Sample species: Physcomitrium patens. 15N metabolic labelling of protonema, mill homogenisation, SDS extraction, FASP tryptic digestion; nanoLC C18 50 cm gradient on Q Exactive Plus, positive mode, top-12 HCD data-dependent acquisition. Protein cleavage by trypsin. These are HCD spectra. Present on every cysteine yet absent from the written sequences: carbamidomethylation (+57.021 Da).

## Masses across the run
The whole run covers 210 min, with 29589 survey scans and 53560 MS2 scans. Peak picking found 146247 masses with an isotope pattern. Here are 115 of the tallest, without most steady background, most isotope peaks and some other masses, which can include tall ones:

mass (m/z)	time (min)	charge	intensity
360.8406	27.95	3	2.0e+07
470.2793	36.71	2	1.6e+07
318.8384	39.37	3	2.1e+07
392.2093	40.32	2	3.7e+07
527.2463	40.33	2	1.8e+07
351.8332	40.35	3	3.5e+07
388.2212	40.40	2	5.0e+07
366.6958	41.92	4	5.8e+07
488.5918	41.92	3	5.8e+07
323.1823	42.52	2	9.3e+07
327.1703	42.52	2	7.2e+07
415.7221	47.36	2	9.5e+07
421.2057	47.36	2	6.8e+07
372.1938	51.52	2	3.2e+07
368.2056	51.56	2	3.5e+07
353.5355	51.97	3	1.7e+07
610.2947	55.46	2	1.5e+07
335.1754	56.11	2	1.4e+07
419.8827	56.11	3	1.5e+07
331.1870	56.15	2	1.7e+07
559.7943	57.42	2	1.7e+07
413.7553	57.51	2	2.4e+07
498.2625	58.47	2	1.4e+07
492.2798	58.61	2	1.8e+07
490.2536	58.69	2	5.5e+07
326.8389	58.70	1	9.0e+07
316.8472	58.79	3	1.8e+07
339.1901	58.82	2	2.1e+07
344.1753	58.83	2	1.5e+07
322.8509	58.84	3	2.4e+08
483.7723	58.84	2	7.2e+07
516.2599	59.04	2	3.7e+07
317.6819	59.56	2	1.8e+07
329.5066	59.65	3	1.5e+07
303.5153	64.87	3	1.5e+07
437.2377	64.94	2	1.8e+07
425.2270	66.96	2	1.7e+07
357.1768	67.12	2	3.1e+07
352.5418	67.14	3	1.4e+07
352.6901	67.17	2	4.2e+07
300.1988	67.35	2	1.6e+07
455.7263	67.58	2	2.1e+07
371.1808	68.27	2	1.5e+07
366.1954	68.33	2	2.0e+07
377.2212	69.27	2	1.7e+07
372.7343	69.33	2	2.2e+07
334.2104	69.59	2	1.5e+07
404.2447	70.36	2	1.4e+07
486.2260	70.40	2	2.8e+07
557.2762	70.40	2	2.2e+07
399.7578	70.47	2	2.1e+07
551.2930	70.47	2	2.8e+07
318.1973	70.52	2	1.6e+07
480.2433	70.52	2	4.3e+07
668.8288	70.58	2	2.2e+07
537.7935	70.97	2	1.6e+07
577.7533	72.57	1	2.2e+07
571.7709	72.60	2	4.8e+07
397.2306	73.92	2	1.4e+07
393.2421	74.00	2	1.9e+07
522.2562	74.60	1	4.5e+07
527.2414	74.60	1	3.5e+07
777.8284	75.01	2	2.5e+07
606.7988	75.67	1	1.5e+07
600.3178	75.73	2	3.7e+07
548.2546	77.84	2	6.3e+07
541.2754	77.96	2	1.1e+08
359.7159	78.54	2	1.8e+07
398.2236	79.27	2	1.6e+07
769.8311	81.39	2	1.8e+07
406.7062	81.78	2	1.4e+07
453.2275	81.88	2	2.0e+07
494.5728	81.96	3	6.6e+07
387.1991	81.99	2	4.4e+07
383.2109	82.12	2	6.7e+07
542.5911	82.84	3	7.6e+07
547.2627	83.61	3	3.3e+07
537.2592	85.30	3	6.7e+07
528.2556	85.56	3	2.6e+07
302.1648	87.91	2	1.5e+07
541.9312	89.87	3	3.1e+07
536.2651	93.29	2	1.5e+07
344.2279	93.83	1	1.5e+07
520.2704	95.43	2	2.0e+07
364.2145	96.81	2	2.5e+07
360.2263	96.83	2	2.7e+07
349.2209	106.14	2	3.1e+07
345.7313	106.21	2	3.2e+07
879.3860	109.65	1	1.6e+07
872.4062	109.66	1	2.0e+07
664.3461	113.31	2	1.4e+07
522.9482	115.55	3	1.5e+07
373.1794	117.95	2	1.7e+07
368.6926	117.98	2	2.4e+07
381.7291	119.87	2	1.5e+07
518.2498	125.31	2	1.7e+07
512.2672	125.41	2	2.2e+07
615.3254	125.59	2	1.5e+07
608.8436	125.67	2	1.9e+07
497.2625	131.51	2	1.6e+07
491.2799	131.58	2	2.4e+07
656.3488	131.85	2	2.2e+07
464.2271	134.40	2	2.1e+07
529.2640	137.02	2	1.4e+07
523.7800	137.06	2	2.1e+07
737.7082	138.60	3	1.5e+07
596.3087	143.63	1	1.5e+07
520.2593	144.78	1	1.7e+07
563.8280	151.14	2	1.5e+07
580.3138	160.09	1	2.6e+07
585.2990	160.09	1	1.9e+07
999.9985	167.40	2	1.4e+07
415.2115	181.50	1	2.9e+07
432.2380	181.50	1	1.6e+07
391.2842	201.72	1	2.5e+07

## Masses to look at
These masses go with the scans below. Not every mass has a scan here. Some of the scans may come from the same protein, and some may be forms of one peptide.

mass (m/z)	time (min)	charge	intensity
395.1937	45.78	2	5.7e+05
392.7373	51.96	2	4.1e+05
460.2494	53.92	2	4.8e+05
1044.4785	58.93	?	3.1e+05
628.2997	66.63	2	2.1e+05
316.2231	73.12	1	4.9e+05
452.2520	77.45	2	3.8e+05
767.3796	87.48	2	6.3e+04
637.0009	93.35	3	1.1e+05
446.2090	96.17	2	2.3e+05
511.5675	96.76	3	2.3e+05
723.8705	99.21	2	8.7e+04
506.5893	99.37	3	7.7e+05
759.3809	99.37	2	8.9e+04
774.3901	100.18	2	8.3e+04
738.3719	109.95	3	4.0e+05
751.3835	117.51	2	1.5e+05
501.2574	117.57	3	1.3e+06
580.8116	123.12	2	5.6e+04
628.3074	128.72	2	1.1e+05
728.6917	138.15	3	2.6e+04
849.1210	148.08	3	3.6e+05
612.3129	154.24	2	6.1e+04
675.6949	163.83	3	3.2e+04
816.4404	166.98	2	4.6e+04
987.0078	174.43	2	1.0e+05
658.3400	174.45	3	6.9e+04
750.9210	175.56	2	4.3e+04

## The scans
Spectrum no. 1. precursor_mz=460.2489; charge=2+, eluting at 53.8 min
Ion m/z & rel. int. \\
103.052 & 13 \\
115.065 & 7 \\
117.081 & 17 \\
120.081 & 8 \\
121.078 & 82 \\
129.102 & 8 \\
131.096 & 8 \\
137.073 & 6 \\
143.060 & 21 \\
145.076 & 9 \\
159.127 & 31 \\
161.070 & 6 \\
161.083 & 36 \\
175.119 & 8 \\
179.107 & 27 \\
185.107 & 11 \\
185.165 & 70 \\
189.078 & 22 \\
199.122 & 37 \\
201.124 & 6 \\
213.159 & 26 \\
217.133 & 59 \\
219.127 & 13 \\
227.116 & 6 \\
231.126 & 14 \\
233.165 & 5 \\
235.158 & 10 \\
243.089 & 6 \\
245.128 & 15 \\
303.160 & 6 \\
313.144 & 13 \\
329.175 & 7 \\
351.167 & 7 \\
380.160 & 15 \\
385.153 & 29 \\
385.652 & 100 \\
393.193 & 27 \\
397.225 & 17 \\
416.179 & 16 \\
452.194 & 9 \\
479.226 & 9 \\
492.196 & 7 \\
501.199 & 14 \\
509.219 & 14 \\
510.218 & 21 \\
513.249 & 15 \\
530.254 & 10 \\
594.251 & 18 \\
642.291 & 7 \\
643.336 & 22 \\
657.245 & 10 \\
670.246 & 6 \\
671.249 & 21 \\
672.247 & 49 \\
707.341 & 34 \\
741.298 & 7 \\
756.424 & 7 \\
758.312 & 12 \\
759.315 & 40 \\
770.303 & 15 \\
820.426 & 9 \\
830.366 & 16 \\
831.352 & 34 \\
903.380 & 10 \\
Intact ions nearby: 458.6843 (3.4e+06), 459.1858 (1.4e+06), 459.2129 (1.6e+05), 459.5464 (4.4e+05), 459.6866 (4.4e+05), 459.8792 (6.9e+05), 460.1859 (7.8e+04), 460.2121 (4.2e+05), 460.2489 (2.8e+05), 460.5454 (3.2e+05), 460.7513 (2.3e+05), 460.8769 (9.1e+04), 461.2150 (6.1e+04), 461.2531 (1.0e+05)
Interpreted peaks:
351.167: y(3) +GM(+15.99)K
479.226: y(4) +Q
594.251: y(5) +D
707.341: y(6) +I
820.426: y(7) +L
213.159: b(2) +VL
129.102: y(1)-H2O
530.254: y(5)-CH4SO
643.336: y(6)-CH4SO
756.424: y(7)-CH4SO
185.165: a(2)
Match: VLIDQGM(+15.99)K 90%
Protein: Small ribosomal subunit protein uS11c (rps11, Q6YXJ8)

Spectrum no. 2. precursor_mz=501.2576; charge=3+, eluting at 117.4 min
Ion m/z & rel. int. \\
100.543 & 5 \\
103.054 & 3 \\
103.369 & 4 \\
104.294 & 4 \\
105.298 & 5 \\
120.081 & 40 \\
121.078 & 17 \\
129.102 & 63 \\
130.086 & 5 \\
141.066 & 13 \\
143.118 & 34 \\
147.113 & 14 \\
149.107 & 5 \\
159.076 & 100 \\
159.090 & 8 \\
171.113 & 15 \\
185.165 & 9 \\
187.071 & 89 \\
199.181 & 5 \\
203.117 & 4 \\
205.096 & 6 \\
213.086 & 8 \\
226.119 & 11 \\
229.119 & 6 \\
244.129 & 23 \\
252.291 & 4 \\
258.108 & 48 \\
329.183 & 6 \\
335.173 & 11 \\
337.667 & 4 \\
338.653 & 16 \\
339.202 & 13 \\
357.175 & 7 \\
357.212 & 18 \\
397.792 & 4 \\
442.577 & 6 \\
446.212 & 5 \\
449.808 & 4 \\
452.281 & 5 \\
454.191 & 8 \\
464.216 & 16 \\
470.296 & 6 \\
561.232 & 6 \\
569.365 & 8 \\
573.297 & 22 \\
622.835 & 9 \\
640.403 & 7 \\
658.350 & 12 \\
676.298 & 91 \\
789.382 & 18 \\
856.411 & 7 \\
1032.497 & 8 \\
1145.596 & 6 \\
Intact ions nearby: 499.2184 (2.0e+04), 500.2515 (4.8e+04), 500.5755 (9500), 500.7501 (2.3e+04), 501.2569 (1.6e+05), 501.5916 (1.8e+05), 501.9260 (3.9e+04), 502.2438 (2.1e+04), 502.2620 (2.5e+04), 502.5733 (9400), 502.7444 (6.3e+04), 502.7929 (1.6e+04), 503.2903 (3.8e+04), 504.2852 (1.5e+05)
Interpreted peaks:
147.113: y(1) +K
335.173: y(3) +GM
464.216: y(4) +E
676.298: y(6) +PD
338.653: y(6)^2
789.382: y(7) +I
1032.497: y(9) +DK
1145.596: y(10) +L
573.297: y(10)^2
622.835: y(11)^2 +V
658.350: y(12)^2 +A
187.071: b(2) +DA
258.108: b(3) +A
357.175: b(4) +V
129.102: y(1)-H2O
130.086: y(1)-NH3
446.212: y(4)-H2O
561.232: y(5)-H2O
159.076: a(2)
329.183: a(4)
143.118: internal AV-CO
171.113: internal AV
213.086: internal PD
229.119: internal LD
244.129: internal DK
357.212: internal LDK
470.296: internal LDKI
Match: DAAVLDKIPDEGMK 99%
Protein: Uncharacterized protein (LOC112292110, A9SNX1)

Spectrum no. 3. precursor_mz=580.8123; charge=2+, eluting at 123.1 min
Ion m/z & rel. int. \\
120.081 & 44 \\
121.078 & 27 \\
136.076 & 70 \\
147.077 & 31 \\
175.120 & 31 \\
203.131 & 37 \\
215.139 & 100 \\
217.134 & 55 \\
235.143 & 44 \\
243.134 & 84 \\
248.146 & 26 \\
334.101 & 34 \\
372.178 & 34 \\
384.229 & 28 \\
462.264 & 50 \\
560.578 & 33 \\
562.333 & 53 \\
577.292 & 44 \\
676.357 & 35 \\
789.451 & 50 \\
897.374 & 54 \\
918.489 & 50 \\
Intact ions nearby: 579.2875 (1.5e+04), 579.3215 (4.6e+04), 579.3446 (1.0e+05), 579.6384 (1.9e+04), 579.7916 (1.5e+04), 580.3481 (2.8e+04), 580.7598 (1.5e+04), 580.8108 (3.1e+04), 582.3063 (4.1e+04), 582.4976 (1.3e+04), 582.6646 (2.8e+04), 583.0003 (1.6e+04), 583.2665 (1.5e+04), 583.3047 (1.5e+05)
Interpreted peaks:
175.120: y(1) +R
462.264: y(4) +SLS
577.292: y(5) +D
676.357: y(6) +V
789.451: y(7) +L
918.489: y(8) +E
243.134: b(2) +LE
372.178: b(3) +E
215.139: a(2)
Match: LEELVDSLSR 99%
Protein: LOV/LOV protein 2 (LLP2, E3WH15)

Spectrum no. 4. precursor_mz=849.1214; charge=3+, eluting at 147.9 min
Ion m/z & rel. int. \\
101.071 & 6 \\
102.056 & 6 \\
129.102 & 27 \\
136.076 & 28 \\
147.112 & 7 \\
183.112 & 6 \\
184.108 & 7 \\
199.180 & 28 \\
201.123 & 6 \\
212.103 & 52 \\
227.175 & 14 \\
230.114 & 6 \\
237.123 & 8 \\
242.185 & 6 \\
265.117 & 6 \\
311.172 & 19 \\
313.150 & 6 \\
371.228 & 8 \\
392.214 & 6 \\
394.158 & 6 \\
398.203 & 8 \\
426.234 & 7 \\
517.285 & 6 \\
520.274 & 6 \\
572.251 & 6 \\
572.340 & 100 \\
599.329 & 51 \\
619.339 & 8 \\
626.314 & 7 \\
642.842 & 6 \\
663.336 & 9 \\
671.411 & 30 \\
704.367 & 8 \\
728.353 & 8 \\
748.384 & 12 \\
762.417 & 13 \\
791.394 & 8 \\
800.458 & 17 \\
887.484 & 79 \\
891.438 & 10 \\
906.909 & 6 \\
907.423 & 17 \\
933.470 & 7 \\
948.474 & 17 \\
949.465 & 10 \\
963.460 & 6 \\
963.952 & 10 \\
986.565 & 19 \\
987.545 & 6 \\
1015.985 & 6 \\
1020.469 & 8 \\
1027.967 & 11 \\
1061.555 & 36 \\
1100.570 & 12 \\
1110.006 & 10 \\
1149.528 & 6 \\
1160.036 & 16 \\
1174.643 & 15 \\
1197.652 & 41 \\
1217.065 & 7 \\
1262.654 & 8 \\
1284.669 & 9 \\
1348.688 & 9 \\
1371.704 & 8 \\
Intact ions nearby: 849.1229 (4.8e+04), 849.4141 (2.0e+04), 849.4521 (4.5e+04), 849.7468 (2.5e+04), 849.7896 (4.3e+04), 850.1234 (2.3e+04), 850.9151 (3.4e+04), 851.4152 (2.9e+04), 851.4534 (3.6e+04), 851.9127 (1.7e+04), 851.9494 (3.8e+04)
Interpreted peaks:
147.112: y(1) +K
572.340: y(5)
671.411: y(6) +V
800.458: y(7) +E
887.484: y(8) +S
986.565: y(9) +V
1197.652: y(11) +PN
599.329: y(11)^2
1284.669: y(12) +S
642.842: y(12)^2
1371.704: y(13) +S
242.185: b(2) +LK
371.228: b(3) +E
663.336: b(5) +EY
762.417: b(6) +V
891.438: b(7) +E
948.474: b(8) +G
1061.555: b(9) +I
1174.643: b(10) +L
1348.688: b(12) +SS
129.102: y(1)-H2O
392.214: y(7)-NH3^2
183.112: internal LS-H2O
184.108: internal PN-CO
199.180: internal IL-CO
201.123: internal LS
212.103: internal PN
227.175: internal IL
311.172: internal PNV
313.150: internal PSQ
398.203: internal SPNV
426.234: internal PSQL
626.314: internal PNVSEV
101.071: Q immonium
102.056: E immonium
136.076: Y immonium
Match: LKEEYVEGILSSPNVSEVPSQLK 99%
Protein: Plastid lipid-associated protein/fibrillin conserved domain-containing protein (LOC112287534, A0A2K1JYZ8)

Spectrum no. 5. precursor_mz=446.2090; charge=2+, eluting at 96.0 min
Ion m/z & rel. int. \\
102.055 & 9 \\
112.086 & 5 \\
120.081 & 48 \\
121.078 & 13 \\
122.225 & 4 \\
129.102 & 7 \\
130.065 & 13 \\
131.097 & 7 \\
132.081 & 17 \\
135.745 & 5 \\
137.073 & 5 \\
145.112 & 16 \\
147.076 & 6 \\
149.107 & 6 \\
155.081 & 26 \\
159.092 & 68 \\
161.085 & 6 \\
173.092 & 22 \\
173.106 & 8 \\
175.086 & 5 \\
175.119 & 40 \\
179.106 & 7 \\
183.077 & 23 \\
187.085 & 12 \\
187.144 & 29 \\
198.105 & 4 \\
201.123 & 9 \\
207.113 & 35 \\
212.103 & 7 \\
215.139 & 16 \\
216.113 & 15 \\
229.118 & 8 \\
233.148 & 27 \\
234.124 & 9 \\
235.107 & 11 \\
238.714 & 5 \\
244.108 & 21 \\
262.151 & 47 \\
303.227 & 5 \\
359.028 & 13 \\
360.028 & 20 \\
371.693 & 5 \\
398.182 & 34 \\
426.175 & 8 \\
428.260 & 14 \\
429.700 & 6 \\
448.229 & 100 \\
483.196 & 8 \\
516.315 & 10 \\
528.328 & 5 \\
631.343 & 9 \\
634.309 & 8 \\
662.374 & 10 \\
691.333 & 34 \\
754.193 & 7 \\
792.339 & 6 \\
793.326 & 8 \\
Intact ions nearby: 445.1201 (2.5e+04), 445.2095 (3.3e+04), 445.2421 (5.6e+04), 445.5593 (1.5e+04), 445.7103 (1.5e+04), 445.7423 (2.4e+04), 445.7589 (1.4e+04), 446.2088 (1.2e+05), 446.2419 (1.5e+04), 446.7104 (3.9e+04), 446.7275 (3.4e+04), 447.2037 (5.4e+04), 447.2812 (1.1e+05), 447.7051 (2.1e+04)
Interpreted peaks:
175.119: y(1) +R
262.151: y(2) +S
448.229: y(3) +W
634.309: y(4) +W
691.333: y(5) +G
183.077: b(2)-H2O
426.175: b(4)-H2O
102.055: a(1)
173.092: a(2)
112.086: R-NH3 immonium
159.092: W immonium
Match: EAGWWSR 98%
Protein: CS domain-containing protein (LOC112290624, A0A2K1JKL0)

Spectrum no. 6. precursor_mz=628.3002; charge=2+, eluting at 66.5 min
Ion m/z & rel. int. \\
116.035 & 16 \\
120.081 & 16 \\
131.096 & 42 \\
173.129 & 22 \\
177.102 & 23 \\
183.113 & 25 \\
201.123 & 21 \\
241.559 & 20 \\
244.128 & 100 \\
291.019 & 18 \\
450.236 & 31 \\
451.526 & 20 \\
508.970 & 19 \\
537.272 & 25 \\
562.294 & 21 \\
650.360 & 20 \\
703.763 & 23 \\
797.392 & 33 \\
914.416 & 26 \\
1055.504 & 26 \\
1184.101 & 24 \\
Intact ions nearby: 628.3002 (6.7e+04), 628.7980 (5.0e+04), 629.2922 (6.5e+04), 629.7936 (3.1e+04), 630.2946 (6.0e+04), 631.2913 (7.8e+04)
Interpreted peaks:
450.236: y(4)
537.272: y(5) +S
650.360: y(6) +L
797.392: y(7) +M(+15.99)
201.123: b(2) +VT
183.113: b(2)-H2O
173.129: a(2)
Match: VTEEM(+15.99)LSGM(+15.99)VK 99%
Protein: Lysine--tRNA ligase (LOC112281641, A0A2K1KMK5)

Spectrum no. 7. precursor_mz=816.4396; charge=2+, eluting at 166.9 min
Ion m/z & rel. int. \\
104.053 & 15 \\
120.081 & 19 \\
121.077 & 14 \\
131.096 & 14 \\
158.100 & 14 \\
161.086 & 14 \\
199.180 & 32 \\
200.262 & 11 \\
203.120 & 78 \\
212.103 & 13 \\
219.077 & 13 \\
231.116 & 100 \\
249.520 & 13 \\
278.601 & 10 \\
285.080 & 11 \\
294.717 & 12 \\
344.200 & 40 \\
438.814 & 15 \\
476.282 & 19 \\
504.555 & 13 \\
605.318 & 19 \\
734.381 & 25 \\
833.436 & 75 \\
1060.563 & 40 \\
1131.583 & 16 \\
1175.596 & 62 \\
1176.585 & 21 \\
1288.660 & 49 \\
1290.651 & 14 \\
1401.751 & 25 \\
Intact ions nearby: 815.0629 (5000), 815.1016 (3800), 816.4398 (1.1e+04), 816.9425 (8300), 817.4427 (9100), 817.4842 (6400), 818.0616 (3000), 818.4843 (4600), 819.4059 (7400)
Interpreted peaks:
476.282: y(4)
605.318: y(5) +E
833.436: y(7) +VE
1060.563: y(9) +NI
1175.596: y(10) +D
1288.660: y(11) +I
1401.751: y(12) +L
231.116: b(2) +MV
344.200: b(3) +L
203.120: a(2)
104.053: M immonium
Match: MVLIDNIVEETSLR 99%
Protein: Uncharacterized protein (LOC112292110, A9SNX1)

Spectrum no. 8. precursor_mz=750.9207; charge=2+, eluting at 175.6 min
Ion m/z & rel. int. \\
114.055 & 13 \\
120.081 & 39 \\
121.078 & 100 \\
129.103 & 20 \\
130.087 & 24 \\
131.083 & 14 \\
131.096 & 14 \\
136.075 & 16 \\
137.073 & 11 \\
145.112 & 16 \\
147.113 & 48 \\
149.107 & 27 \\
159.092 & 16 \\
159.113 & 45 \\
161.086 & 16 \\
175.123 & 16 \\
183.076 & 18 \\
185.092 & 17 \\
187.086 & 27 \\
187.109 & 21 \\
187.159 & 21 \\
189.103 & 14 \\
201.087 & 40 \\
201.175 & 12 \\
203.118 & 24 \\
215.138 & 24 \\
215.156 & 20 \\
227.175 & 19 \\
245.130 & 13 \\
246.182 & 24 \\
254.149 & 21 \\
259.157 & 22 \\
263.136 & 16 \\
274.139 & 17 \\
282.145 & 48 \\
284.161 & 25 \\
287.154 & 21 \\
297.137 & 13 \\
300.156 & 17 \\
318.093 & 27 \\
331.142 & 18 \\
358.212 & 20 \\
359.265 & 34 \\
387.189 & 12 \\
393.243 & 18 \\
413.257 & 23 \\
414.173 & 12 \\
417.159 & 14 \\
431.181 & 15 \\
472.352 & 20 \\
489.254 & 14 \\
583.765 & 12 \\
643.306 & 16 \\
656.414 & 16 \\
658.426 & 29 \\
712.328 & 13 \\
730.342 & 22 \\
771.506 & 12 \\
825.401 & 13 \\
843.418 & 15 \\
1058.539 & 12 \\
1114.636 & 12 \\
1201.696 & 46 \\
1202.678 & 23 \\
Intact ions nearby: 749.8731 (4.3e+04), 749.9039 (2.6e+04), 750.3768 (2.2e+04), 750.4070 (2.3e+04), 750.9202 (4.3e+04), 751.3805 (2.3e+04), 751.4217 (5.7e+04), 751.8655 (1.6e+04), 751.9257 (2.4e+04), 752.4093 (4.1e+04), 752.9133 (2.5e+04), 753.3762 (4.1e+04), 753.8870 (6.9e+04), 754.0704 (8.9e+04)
Interpreted peaks:
147.113: y(1) +K
246.182: y(2) +V
359.265: y(3) +L
472.352: y(4) +L
658.426: y(5) +W
771.506: y(6) +I
1114.636: y(9) +DDL
1201.696: y(10) +S
114.055: b(1) +(+42.01)-A
201.087: b(2) +S
300.156: b(3) +V
387.189: b(4) +S
843.418: b(8)
129.103: y(1)-H2O
130.087: y(1)-NH3
183.076: b(2)-H2O
282.145: b(3)-H2O
712.328: b(7)-H2O
825.401: b(8)-H2O
274.139: internal SVS
318.093: internal SDD
413.257: internal LIW
431.181: internal SDDL
159.092: W immonium
Match: (+42.01)-ASVSDDLIWLLVK 99%
Protein: Ribosomal eL28/Mak16 domain-containing protein (LOC112294478, A0A2K1J3W5)

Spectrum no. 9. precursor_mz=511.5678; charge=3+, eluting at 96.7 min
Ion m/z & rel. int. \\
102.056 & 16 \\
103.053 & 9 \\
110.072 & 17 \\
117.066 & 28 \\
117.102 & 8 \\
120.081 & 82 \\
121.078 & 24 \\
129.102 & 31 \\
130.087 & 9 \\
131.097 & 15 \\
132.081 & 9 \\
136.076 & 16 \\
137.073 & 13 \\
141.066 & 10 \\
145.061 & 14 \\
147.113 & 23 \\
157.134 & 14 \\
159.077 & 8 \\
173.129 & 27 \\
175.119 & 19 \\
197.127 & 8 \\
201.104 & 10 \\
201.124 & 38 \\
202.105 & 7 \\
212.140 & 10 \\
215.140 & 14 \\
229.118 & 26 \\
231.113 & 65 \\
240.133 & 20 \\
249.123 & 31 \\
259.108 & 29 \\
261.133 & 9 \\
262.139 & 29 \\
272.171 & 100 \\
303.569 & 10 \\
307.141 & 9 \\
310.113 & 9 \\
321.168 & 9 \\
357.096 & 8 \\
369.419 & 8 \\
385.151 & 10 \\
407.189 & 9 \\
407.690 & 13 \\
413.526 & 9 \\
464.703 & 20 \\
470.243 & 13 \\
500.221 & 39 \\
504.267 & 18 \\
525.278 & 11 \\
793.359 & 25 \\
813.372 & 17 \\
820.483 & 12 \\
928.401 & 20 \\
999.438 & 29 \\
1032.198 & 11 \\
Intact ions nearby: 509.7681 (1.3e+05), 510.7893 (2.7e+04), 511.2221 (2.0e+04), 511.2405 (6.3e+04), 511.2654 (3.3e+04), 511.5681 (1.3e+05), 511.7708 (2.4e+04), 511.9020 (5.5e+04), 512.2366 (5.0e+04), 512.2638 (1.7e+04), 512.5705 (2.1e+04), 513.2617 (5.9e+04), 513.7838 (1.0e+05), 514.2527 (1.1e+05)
Interpreted peaks:
147.113: y(1) +K
262.139: y(2) +D
504.267: y(4) +LE
321.168: y(5)^2 +H
813.372: y(7) +GD
407.189: y(7)^2
928.401: y(8) +D
464.703: y(8)^2
999.438: y(9) +A
500.221: y(9)^2
129.102: y(1)-H2O
130.087: y(1)-NH3
259.108: b(2)-H2O
102.056: a(1)
249.123: a(2)
310.113: internal GDH
110.072: H immonium
120.081: F immonium
Match: EFGSLADGDHLEDK 99%
Protein: Lysine--tRNA ligase (LOC112281641, A0A2K1KMK5)

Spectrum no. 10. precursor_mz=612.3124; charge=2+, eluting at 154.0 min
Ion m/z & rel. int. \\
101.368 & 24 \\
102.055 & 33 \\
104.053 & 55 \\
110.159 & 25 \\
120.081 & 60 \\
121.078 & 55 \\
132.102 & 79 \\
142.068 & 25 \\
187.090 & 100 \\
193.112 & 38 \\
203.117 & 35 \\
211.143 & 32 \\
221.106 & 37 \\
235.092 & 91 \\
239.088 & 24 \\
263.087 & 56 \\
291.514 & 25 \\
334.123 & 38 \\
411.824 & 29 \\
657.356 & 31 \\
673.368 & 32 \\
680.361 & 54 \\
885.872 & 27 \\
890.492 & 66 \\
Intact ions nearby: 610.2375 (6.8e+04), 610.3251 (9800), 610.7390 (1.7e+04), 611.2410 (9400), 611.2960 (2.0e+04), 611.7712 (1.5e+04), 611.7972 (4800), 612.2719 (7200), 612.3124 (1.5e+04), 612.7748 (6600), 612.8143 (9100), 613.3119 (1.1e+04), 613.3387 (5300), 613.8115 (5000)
Interpreted peaks:
680.361: y(6)
890.492: y(8) +PI
263.087: b(2) +MM
334.123: b(3) +A
235.092: a(2)
104.053: M immonium
120.081: F immonium
Match: MMAPIFADLSK 90%
Protein: Thioredoxin domain-containing protein (LOC112279564, A0A7I4BVA0)

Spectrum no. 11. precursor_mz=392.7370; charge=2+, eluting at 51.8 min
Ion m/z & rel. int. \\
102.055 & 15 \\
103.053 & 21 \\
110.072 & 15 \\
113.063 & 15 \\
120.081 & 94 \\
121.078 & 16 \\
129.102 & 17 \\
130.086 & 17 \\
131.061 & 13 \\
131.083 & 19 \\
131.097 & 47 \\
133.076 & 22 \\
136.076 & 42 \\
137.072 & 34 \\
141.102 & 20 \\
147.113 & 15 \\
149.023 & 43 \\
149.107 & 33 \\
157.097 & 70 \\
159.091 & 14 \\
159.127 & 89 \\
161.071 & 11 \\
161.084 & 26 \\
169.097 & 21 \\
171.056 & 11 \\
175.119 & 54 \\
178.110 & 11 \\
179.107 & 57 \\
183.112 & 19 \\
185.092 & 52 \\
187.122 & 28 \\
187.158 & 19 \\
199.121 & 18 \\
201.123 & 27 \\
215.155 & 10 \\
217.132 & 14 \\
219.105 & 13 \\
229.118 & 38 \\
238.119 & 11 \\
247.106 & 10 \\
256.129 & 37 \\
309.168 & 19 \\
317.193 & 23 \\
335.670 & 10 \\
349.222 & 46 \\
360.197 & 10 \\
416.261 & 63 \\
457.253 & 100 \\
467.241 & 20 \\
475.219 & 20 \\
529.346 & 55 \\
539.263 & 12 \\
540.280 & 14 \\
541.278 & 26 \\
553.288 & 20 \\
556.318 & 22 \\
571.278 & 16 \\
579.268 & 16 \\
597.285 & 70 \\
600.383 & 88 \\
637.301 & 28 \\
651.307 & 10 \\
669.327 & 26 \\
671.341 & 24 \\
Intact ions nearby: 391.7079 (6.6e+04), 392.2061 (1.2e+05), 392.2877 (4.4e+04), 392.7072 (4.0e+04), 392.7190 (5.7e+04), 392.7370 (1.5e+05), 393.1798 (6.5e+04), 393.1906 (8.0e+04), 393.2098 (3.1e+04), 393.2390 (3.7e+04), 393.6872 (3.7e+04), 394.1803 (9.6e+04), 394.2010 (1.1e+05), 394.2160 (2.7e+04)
Interpreted peaks:
175.119: y(1) +R
317.193: y(3) +AA
416.261: y(4) +V
529.346: y(5) +L
600.383: y(6) +A
349.222: y(7)^2 +P
185.092: b(2) +SP
256.129: b(3) +A
238.119: b(3)-H2O
157.097: a(2)
Match: SPALVAAR 99%
Protein: Plastid lipid-associated protein/fibrillin conserved domain-containing protein (LOC112287534, A0A2K1JYZ8)

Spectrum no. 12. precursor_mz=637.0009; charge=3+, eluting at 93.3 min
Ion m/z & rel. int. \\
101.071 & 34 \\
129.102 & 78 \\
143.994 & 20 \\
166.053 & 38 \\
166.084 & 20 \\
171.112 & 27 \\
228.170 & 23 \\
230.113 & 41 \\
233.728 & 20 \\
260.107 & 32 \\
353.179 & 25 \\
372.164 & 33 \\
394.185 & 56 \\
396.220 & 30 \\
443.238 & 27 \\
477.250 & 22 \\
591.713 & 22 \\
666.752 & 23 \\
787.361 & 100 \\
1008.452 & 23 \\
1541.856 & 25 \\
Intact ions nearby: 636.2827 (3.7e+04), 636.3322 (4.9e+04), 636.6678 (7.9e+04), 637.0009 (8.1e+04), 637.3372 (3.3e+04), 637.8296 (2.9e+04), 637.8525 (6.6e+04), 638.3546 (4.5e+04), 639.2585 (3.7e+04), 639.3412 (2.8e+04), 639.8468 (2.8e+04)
Interpreted peaks:
787.361: y(6)
394.185: y(6)^2
228.170: b(2) +KV
101.071: Q immonium
Match: KVPGLQIGQEAPQEEER with an M+1 precursor 60% / something else 40%
Protein: Uncharacterized protein (LOC112279952, A0A2K1KT70), if the peptide is right

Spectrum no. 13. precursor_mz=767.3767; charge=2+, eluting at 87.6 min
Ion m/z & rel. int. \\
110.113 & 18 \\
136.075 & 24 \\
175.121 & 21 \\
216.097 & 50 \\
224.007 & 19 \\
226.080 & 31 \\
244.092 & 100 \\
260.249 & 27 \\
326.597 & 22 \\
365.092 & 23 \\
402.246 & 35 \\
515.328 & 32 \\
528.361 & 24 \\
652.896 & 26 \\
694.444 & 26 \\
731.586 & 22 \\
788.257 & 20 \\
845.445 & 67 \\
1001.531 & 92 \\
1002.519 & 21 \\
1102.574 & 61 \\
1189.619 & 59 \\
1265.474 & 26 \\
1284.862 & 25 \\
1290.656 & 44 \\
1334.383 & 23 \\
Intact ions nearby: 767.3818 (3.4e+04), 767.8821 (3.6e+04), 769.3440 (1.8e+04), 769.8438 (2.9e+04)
Interpreted peaks:
175.121: y(1) +R
402.246: y(4) +GAV
515.328: y(5) +I
845.445: y(8) +TND
1001.531: y(10) +GV
1102.574: y(11) +T
1189.619: y(12) +S
1290.656: y(13) +T
244.092: b(2) +NE
226.080: b(2)-H2O
216.097: a(2)
Match: NETSTGVTNDIGAVR 99%
Protein: alanine--glyoxylate transaminase (LOC112274328, A9TY57)

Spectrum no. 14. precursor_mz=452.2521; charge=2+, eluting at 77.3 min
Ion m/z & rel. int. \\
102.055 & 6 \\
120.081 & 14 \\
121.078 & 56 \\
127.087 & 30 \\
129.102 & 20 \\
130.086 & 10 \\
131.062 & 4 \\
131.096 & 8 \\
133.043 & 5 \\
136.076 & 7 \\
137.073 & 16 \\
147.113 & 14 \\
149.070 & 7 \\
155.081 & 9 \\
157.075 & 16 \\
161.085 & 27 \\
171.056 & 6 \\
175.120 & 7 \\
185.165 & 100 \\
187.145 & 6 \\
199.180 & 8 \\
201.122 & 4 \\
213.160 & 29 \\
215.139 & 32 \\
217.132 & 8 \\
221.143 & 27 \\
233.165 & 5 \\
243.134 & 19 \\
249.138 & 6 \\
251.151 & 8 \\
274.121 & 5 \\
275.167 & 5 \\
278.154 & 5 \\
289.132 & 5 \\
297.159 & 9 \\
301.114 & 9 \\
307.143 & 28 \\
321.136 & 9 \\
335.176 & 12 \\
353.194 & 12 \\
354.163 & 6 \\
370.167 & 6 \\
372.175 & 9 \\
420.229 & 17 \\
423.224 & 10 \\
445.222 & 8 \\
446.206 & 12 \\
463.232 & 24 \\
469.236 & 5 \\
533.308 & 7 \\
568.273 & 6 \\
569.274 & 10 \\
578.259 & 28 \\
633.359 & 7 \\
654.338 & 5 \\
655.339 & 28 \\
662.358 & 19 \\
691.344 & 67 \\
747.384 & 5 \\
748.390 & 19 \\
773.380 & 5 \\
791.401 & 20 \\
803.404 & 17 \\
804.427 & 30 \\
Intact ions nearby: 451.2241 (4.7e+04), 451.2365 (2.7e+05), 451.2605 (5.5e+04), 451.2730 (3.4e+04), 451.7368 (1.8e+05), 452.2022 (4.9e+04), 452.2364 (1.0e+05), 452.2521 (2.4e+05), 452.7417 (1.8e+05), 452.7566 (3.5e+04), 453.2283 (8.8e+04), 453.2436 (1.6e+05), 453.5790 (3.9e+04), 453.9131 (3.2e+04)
Compared with scan 1, the neutral mass is about 15.99 Da lighter. Recurring here: scan 1's b(2). Shifted by that mass: scan 1's y(3) to 335.176, y(4) to 463.232, y(5) to 578.259, y(6) to 691.344, y(7) to 804.427.
Interpreted peaks:
147.113: y(1) +K
278.154: y(2) +M
335.176: y(3) +G
463.232: y(4) +Q
578.259: y(5) +D
691.344: y(6) +I
804.427: y(7) +L
213.160: b(2) +VL
129.102: y(1)-H2O
130.086: y(1)-NH3
445.222: y(4)-H2O
446.206: y(4)-NH3
185.165: a(2)
301.114: internal DQG
Match: VLIDQGMK 99%
Protein: Small ribosomal subunit protein uS11c (rps11, Q6YXJ8)
Looks chimeric with: IEEILCK [z=2] - b(2) 243.134, y(2) 307.143, b(3) 372.175, y(3) 420.229, y(4) 533.308, y(5) 662.358, y(6) 791.401

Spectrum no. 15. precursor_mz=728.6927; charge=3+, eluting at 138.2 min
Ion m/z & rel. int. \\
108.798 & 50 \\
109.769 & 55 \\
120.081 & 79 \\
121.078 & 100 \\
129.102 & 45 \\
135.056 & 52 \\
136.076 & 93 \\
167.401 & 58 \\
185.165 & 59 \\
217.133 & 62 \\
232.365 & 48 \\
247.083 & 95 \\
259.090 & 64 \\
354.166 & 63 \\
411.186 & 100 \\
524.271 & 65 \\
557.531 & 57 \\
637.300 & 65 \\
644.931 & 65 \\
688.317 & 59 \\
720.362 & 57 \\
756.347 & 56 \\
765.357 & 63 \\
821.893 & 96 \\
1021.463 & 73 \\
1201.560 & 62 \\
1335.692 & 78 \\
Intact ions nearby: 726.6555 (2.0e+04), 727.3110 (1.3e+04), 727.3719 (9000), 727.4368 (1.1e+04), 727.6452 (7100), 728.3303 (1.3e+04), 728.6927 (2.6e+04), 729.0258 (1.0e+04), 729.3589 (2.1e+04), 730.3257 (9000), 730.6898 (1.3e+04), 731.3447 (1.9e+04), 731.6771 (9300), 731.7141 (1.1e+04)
Interpreted peaks:
1201.560: y(10)
765.357: y(13)^2 +EQA
821.893: y(14)^2 +I
259.090: b(2) +EE
1021.463: y(9)-NH3
756.347: y(13)-H2O^2
354.166: b(3)-H2O
411.186: b(4)-H2O
524.271: b(5)-H2O
136.076: Y immonium
Match: EELGLIEQAYDNPHEALSR 60% / something else 40%
Protein: MPN domain-containing protein (LOC112285974, A0A2K1K8N6), if the peptide is right

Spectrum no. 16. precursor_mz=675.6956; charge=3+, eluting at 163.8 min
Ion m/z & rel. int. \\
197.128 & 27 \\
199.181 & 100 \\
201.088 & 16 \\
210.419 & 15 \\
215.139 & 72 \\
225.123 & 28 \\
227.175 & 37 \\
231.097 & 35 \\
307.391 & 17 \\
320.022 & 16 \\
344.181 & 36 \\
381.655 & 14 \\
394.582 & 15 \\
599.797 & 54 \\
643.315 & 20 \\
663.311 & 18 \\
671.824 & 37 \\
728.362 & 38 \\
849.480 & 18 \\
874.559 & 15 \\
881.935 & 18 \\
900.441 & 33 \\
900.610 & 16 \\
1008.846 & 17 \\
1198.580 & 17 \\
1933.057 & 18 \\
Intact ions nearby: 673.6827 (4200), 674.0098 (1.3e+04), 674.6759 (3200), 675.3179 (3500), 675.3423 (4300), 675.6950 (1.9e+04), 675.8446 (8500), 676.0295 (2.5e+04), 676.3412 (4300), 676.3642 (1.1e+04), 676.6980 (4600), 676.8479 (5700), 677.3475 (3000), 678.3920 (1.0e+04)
Interpreted peaks:
1198.580: y(10)
599.797: y(10)^2
643.315: y(11)^2 +S
671.824: y(12)^2 +G
728.362: y(13)^2 +I
227.175: b(2) +LI
663.311: y(12)-NH3^2
199.181: a(2)
197.128: internal IT-H2O
215.139: internal IT
231.097: internal TE
344.181: internal ITE
Match: LITELIGSPEDHDLGFLR 90%
Protein: Mitogen-activated protein kinase 4b (MPK4b, A9S9Q8)

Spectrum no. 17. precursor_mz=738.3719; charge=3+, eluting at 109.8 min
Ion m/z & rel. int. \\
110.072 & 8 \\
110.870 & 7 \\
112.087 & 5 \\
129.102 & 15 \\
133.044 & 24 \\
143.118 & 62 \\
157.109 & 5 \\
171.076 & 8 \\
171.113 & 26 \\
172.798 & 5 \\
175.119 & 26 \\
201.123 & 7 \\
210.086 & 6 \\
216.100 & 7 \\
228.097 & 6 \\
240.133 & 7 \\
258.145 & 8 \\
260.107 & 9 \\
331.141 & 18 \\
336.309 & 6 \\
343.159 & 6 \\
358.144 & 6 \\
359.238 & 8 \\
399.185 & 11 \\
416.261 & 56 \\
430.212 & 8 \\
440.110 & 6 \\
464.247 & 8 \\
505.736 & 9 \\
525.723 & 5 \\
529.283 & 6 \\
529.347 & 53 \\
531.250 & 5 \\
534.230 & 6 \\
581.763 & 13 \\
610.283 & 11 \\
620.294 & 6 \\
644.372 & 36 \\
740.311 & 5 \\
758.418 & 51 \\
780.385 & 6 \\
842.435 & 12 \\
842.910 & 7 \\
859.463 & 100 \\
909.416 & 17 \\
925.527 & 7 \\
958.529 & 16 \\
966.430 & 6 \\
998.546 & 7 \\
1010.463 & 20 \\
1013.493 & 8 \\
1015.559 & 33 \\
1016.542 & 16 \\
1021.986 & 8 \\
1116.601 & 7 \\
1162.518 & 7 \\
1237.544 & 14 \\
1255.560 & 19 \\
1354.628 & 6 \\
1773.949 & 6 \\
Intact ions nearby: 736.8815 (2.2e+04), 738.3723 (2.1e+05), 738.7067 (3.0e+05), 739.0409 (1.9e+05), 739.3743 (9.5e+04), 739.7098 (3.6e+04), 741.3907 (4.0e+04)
Interpreted peaks:
175.119: y(1) +R
359.238: y(3) +AI
416.261: y(4) +G
529.347: y(5) +I
644.372: y(6) +D
758.418: y(7) +N
859.463: y(8) +T
958.529: y(9) +V
1015.559: y(10) +G
1116.601: y(11) +T
842.910: y(16)^2
1021.986: y(19)^2 +CVV
171.113: b(2) +AV
331.141: b(3) +C
430.212: b(4) +V
529.283: b(5) +V
780.385: b(7) +HN
909.416: b(8) +E
1010.463: b(9) +T
505.736: b(9)^2
1255.560: b(12) +STG
1354.628: b(13) +V
157.109: y(1)-H2O
842.435: y(8)-NH3
998.546: y(10)-NH3
1013.493: y(19)-NH3^2
1237.544: b(12)-H2O
143.118: a(2)
201.123: internal VT
216.100: internal TN
240.133: internal TGV-H2O
258.145: internal TGV
260.107: internal VC
343.159: internal NDI
110.072: H immonium
112.087: R-NH3 immonium
133.044: C(cam) immonium
Match: AVCVVHNETSTGVTNDIGAIR 99%
Protein: a variant or close relative of alanine--glyoxylate transaminase (LOC112274328, A9TY57)

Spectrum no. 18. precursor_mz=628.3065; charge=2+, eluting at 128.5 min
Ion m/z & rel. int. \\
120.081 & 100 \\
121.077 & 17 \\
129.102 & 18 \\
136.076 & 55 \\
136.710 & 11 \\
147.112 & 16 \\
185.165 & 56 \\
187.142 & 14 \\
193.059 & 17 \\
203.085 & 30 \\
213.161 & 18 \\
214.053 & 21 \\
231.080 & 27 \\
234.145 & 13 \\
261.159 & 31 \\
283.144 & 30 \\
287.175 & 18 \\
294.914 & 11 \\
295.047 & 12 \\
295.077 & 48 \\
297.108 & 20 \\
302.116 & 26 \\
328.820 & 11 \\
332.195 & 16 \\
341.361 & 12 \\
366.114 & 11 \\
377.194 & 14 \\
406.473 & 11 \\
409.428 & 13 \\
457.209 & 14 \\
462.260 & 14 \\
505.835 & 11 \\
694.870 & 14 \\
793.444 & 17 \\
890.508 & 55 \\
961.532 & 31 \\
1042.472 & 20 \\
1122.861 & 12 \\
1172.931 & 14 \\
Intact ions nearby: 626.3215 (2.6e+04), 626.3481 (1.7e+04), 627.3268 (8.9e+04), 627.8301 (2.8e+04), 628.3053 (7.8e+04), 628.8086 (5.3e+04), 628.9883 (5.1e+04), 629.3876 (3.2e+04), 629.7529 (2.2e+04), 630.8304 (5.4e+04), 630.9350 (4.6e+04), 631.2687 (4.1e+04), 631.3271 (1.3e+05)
Interpreted peaks:
147.112: y(1) +K
234.145: y(2) +S
462.260: y(4) +DL
793.444: y(7) +IFA
961.532: y(9) +AP
295.077: b(2) +M(+15.99)M(+15.99)
366.114: b(3) +A
129.102: y(1)-H2O
231.080: b(2)-CH4SO
302.116: b(3)-CH4SO
332.195: internal IFA
120.081: F immonium
Match: M(+15.99)M(+15.99)APIFADLSK 99%
Protein: Thioredoxin domain-containing protein (LOC112279564, A0A7I4BVA0)

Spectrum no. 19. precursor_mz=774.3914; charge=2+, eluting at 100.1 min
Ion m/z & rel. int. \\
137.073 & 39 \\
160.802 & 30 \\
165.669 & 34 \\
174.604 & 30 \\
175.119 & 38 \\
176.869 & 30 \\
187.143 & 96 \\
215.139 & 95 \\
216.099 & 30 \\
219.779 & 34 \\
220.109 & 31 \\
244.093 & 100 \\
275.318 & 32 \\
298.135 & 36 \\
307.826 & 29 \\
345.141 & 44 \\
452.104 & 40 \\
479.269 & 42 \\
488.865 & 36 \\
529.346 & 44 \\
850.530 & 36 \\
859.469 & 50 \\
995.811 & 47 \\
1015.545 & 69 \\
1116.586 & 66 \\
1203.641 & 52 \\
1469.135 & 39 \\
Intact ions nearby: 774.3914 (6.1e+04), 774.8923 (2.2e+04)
Compared with scan 17, this peptide measures about 665.33 Da lighter. Recurring here: that scan's y(1), y(5), y(8), y(10) and y(11). Moved by the same mass: that scan's b(8) to 244.093 (b(2) here), b(9) to 345.141 (b(3) here).
Interpreted peaks:
175.119: y(1) +R
529.346: y(5)
859.469: y(8) +TND
1015.545: y(10) +GV
1116.586: y(11) +T
1203.641: y(12) +S
244.093: b(2) +NE
345.141: b(3) +T
216.099: a(2)
Match: NETSTGVTNDIGAIR 99%
Protein: a variant or close relative of alanine--glyoxylate transaminase (LOC112274328, A9TY57)

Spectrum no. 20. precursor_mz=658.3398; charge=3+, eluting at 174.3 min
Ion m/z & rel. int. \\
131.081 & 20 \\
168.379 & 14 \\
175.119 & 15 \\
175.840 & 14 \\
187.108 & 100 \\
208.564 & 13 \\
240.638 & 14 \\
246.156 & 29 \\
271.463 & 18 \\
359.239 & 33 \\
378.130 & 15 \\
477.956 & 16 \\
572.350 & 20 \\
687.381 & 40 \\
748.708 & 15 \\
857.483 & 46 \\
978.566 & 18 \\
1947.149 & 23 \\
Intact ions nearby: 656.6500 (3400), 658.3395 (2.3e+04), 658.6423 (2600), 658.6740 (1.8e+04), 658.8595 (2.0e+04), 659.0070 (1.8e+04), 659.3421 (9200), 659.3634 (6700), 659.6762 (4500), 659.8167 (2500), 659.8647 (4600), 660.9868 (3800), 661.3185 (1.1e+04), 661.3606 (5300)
Interpreted peaks:
175.119: y(1) +R
246.156: y(2) +A
359.239: y(3) +I
572.350: y(5) +NV
687.381: y(6) +D
857.483: y(8) +GL
131.081: a(2)
Match: ASLDMILNEEGLDNVIAR 90%
Protein: alanine--glyoxylate transaminase (LOC112274328, A9TY57)

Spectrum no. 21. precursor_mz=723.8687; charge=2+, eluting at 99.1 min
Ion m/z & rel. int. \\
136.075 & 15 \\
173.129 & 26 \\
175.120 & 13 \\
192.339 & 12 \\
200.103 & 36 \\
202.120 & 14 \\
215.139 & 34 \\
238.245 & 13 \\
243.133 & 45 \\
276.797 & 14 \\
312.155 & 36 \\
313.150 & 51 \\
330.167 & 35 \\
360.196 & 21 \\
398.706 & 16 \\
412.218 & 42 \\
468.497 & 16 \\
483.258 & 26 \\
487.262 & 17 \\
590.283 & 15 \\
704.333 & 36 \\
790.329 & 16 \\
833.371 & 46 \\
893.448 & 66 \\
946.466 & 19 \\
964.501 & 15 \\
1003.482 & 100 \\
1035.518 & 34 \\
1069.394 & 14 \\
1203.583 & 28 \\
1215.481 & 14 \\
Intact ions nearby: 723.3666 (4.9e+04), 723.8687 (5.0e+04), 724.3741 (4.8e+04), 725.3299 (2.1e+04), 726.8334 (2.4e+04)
Interpreted peaks:
175.120: y(1) +R
487.262: y(4) +SQP
398.706: y(7)^2 +PPD
893.448: y(8) +P
964.501: y(9) +A
1035.518: y(10) +A
313.150: b(3) +(+42.01)-AAQ
412.218: b(4) +V
483.258: b(5) +A
946.466: y(9)-H2O
Match: (+42.01)-AAQVAAPPPDSQPR 95%
Protein: Histone deacetylase complex subunit SAP18 (LOC112291084, A0A2K1JJ56)
Looks chimeric with: LESIGLENTEANR [z=2] - b(2) 243.133, b(3) 330.167, y(6) 704.333, y(7) 833.371, y(9) 1003.482

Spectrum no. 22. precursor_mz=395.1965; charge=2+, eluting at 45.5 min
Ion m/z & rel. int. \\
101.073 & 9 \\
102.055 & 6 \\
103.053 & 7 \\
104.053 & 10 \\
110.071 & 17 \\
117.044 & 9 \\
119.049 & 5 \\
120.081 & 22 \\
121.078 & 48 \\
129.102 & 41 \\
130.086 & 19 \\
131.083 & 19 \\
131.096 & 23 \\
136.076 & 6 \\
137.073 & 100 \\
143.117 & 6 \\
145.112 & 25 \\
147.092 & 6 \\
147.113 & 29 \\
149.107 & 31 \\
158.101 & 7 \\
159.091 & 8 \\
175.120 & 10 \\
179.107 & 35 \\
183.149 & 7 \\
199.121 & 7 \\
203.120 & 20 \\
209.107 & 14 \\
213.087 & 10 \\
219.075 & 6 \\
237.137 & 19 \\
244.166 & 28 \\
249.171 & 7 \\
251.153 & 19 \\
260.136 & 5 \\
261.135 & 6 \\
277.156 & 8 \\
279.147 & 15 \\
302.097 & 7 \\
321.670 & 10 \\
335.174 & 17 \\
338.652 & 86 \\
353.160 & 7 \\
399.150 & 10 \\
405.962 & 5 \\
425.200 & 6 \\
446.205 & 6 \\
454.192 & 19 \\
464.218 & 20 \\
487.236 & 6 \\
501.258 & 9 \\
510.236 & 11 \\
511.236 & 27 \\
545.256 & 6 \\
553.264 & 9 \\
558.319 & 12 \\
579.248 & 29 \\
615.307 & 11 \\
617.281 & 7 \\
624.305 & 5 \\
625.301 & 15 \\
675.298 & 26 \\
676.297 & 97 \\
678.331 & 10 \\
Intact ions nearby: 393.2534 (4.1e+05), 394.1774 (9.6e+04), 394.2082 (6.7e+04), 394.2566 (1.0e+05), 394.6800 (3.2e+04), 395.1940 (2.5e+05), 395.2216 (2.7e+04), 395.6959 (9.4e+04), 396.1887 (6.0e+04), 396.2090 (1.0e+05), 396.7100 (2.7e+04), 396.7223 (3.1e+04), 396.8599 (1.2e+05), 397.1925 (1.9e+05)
Against scan 2, the neutral mass is about 712.37 Da lighter. The peaks in common include scan 2's y(1), y(3), y(4), y(6) and y(6)^2.
Interpreted peaks:
147.113: y(1) +K
335.174: y(3) +GM
464.218: y(4) +E
579.248: y(5) +D
676.297: y(6) +P
338.652: y(6)^2
129.102: y(1)-H2O
130.086: y(1)-NH3
446.205: y(4)-H2O
183.149: a(2)
302.097: internal DEG
399.150: internal PDEG
102.055: E immonium
104.053: M immonium
Match: IPDEGMK 99%
Protein: Uncharacterized protein (LOC112292110, A9SNX1)

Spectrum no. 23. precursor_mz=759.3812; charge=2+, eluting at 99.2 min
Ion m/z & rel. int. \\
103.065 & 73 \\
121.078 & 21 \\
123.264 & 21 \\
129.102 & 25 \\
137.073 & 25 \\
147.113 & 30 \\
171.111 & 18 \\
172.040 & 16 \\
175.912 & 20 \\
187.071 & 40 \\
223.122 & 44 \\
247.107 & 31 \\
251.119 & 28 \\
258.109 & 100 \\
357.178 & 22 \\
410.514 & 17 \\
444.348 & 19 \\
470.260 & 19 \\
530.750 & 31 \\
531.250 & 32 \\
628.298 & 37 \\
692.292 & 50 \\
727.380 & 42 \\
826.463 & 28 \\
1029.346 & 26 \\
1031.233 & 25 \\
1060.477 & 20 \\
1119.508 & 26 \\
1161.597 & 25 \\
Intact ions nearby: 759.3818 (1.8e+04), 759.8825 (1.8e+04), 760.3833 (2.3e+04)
Relative to scan 2, this peptide measures about 16.00 Da heavier. The peaks in common include scan 2's b(2), b(3), b(4) and y(1). Moved by the same mass: that scan's y(6) to 692.292, y(10) to 1161.597.
Interpreted peaks:
147.113: y(1) +K
692.292: y(6)
1161.597: y(10)
187.071: b(2) +DA
258.109: b(3) +A
357.178: b(4) +V
470.260: b(5) +L
826.463: b(8) +DKI
129.102: y(1)-H2O
628.298: y(6)-CH4SO
727.380: p-CH4SO^2
Match: DAAVLDKIPDEGM(+15.99)K 90%
Protein: Uncharacterized protein (LOC112292110, A9SNX1)

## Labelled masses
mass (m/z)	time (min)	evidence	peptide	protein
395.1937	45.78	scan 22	IPDEGMK	Uncharacterized protein (A9SNX1)
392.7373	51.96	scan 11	SPALVAAR	Plastid lipid-associated protein/fibrillin conserved domain-containing protein (A0A2K1JYZ8)
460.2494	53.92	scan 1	VLIDQGM(+15.99)K	rps11
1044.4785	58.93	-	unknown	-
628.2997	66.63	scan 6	VTEEM(+15.99)LSGM(+15.99)VK	Lysine--tRNA ligase (A0A2K1KMK5)
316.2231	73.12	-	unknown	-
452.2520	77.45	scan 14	VLIDQGMK	rps11
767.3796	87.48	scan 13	NETSTGVTNDIGAVR	alanine--glyoxylate transaminase (A9TY57)
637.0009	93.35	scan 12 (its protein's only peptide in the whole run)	KVPGLQIGQEAPQEEER with an M+1 precursor (uncertain)	Uncharacterized protein (A0A2K1KT70), if the peptide is right (rests on one peptide)
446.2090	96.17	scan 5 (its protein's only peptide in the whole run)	EAGWWSR	CS domain-containing protein (A0A2K1JKL0) (rests on one peptide)
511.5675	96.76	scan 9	EFGSLADGDHLEDK	Lysine--tRNA ligase (A0A2K1KMK5)
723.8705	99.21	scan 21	(+42.01)-AAQVAAPPPDSQPR	Histone deacetylase complex subunit SAP18 (A0A2K1JJ56)
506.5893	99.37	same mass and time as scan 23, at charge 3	DAAVLDKIPDEGM(+15.99)K	Uncharacterized protein (A9SNX1)
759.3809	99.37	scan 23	DAAVLDKIPDEGM(+15.99)K	Uncharacterized protein (A9SNX1)
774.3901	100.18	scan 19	NETSTGVTNDIGAIR	a variant or close relative of alanine--glyoxylate transaminase (A9TY57)
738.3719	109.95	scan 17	AVCVVHNETSTGVTNDIGAIR	a variant or close relative of alanine--glyoxylate transaminase (A9TY57)
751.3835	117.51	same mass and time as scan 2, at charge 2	DAAVLDKIPDEGMK	Uncharacterized protein (A9SNX1)
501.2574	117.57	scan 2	DAAVLDKIPDEGMK	Uncharacterized protein (A9SNX1)
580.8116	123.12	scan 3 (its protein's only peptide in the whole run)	LEELVDSLSR	LLP2 (rests on one peptide)
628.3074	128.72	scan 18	M(+15.99)M(+15.99)APIFADLSK	Thioredoxin domain-containing protein (A0A7I4BVA0)
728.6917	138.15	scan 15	EELGLIEQAYDNPHEALSR (uncertain)	MPN domain-containing protein (A0A2K1K8N6), if the peptide is right
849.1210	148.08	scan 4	LKEEYVEGILSSPNVSEVPSQLK	Plastid lipid-associated protein/fibrillin conserved domain-containing protein (A0A2K1JYZ8)
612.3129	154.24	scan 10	MMAPIFADLSK	Thioredoxin domain-containing protein (A0A7I4BVA0)
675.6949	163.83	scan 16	LITELIGSPEDHDLGFLR	MPK4b
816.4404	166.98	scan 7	MVLIDNIVEETSLR	Uncharacterized protein (A9SNX1)
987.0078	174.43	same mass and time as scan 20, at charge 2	ASLDMILNEEGLDNVIAR	alanine--glyoxylate transaminase (A9TY57)
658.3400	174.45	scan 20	ASLDMILNEEGLDNVIAR	alanine--glyoxylate transaminase (A9TY57)
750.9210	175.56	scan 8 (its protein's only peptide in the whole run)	(+42.01)-ASVSDDLIWLLVK	Ribosomal eL28/Mak16 domain-containing protein (A0A2K1J3W5) (rests on one peptide)

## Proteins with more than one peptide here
- Scans 2, 7, 22 and 23: 3 peptides of Uncharacterized protein (LOC112292110, A9SNX1). These scans cover residues 28-41 and 295-308 of its 311 residues.
- Scans 4 and 11: 2 peptides of Plastid lipid-associated protein/fibrillin conserved domain-containing protein (LOC112287534, A0A2K1JYZ8). These scans cover residues 160-167 and 222-244 of its 324 residues.
- Scans 6 and 9: 2 peptides of Lysine--tRNA ligase (LOC112281641, A0A2K1KMK5). These scans cover residues 108-121 and 393-403 of its 635 residues.
- Scans 13, 17, 19 and 20: 4 peptides of alanine--glyoxylate transaminase (LOC112274328, A9TY57) or of its close relatives.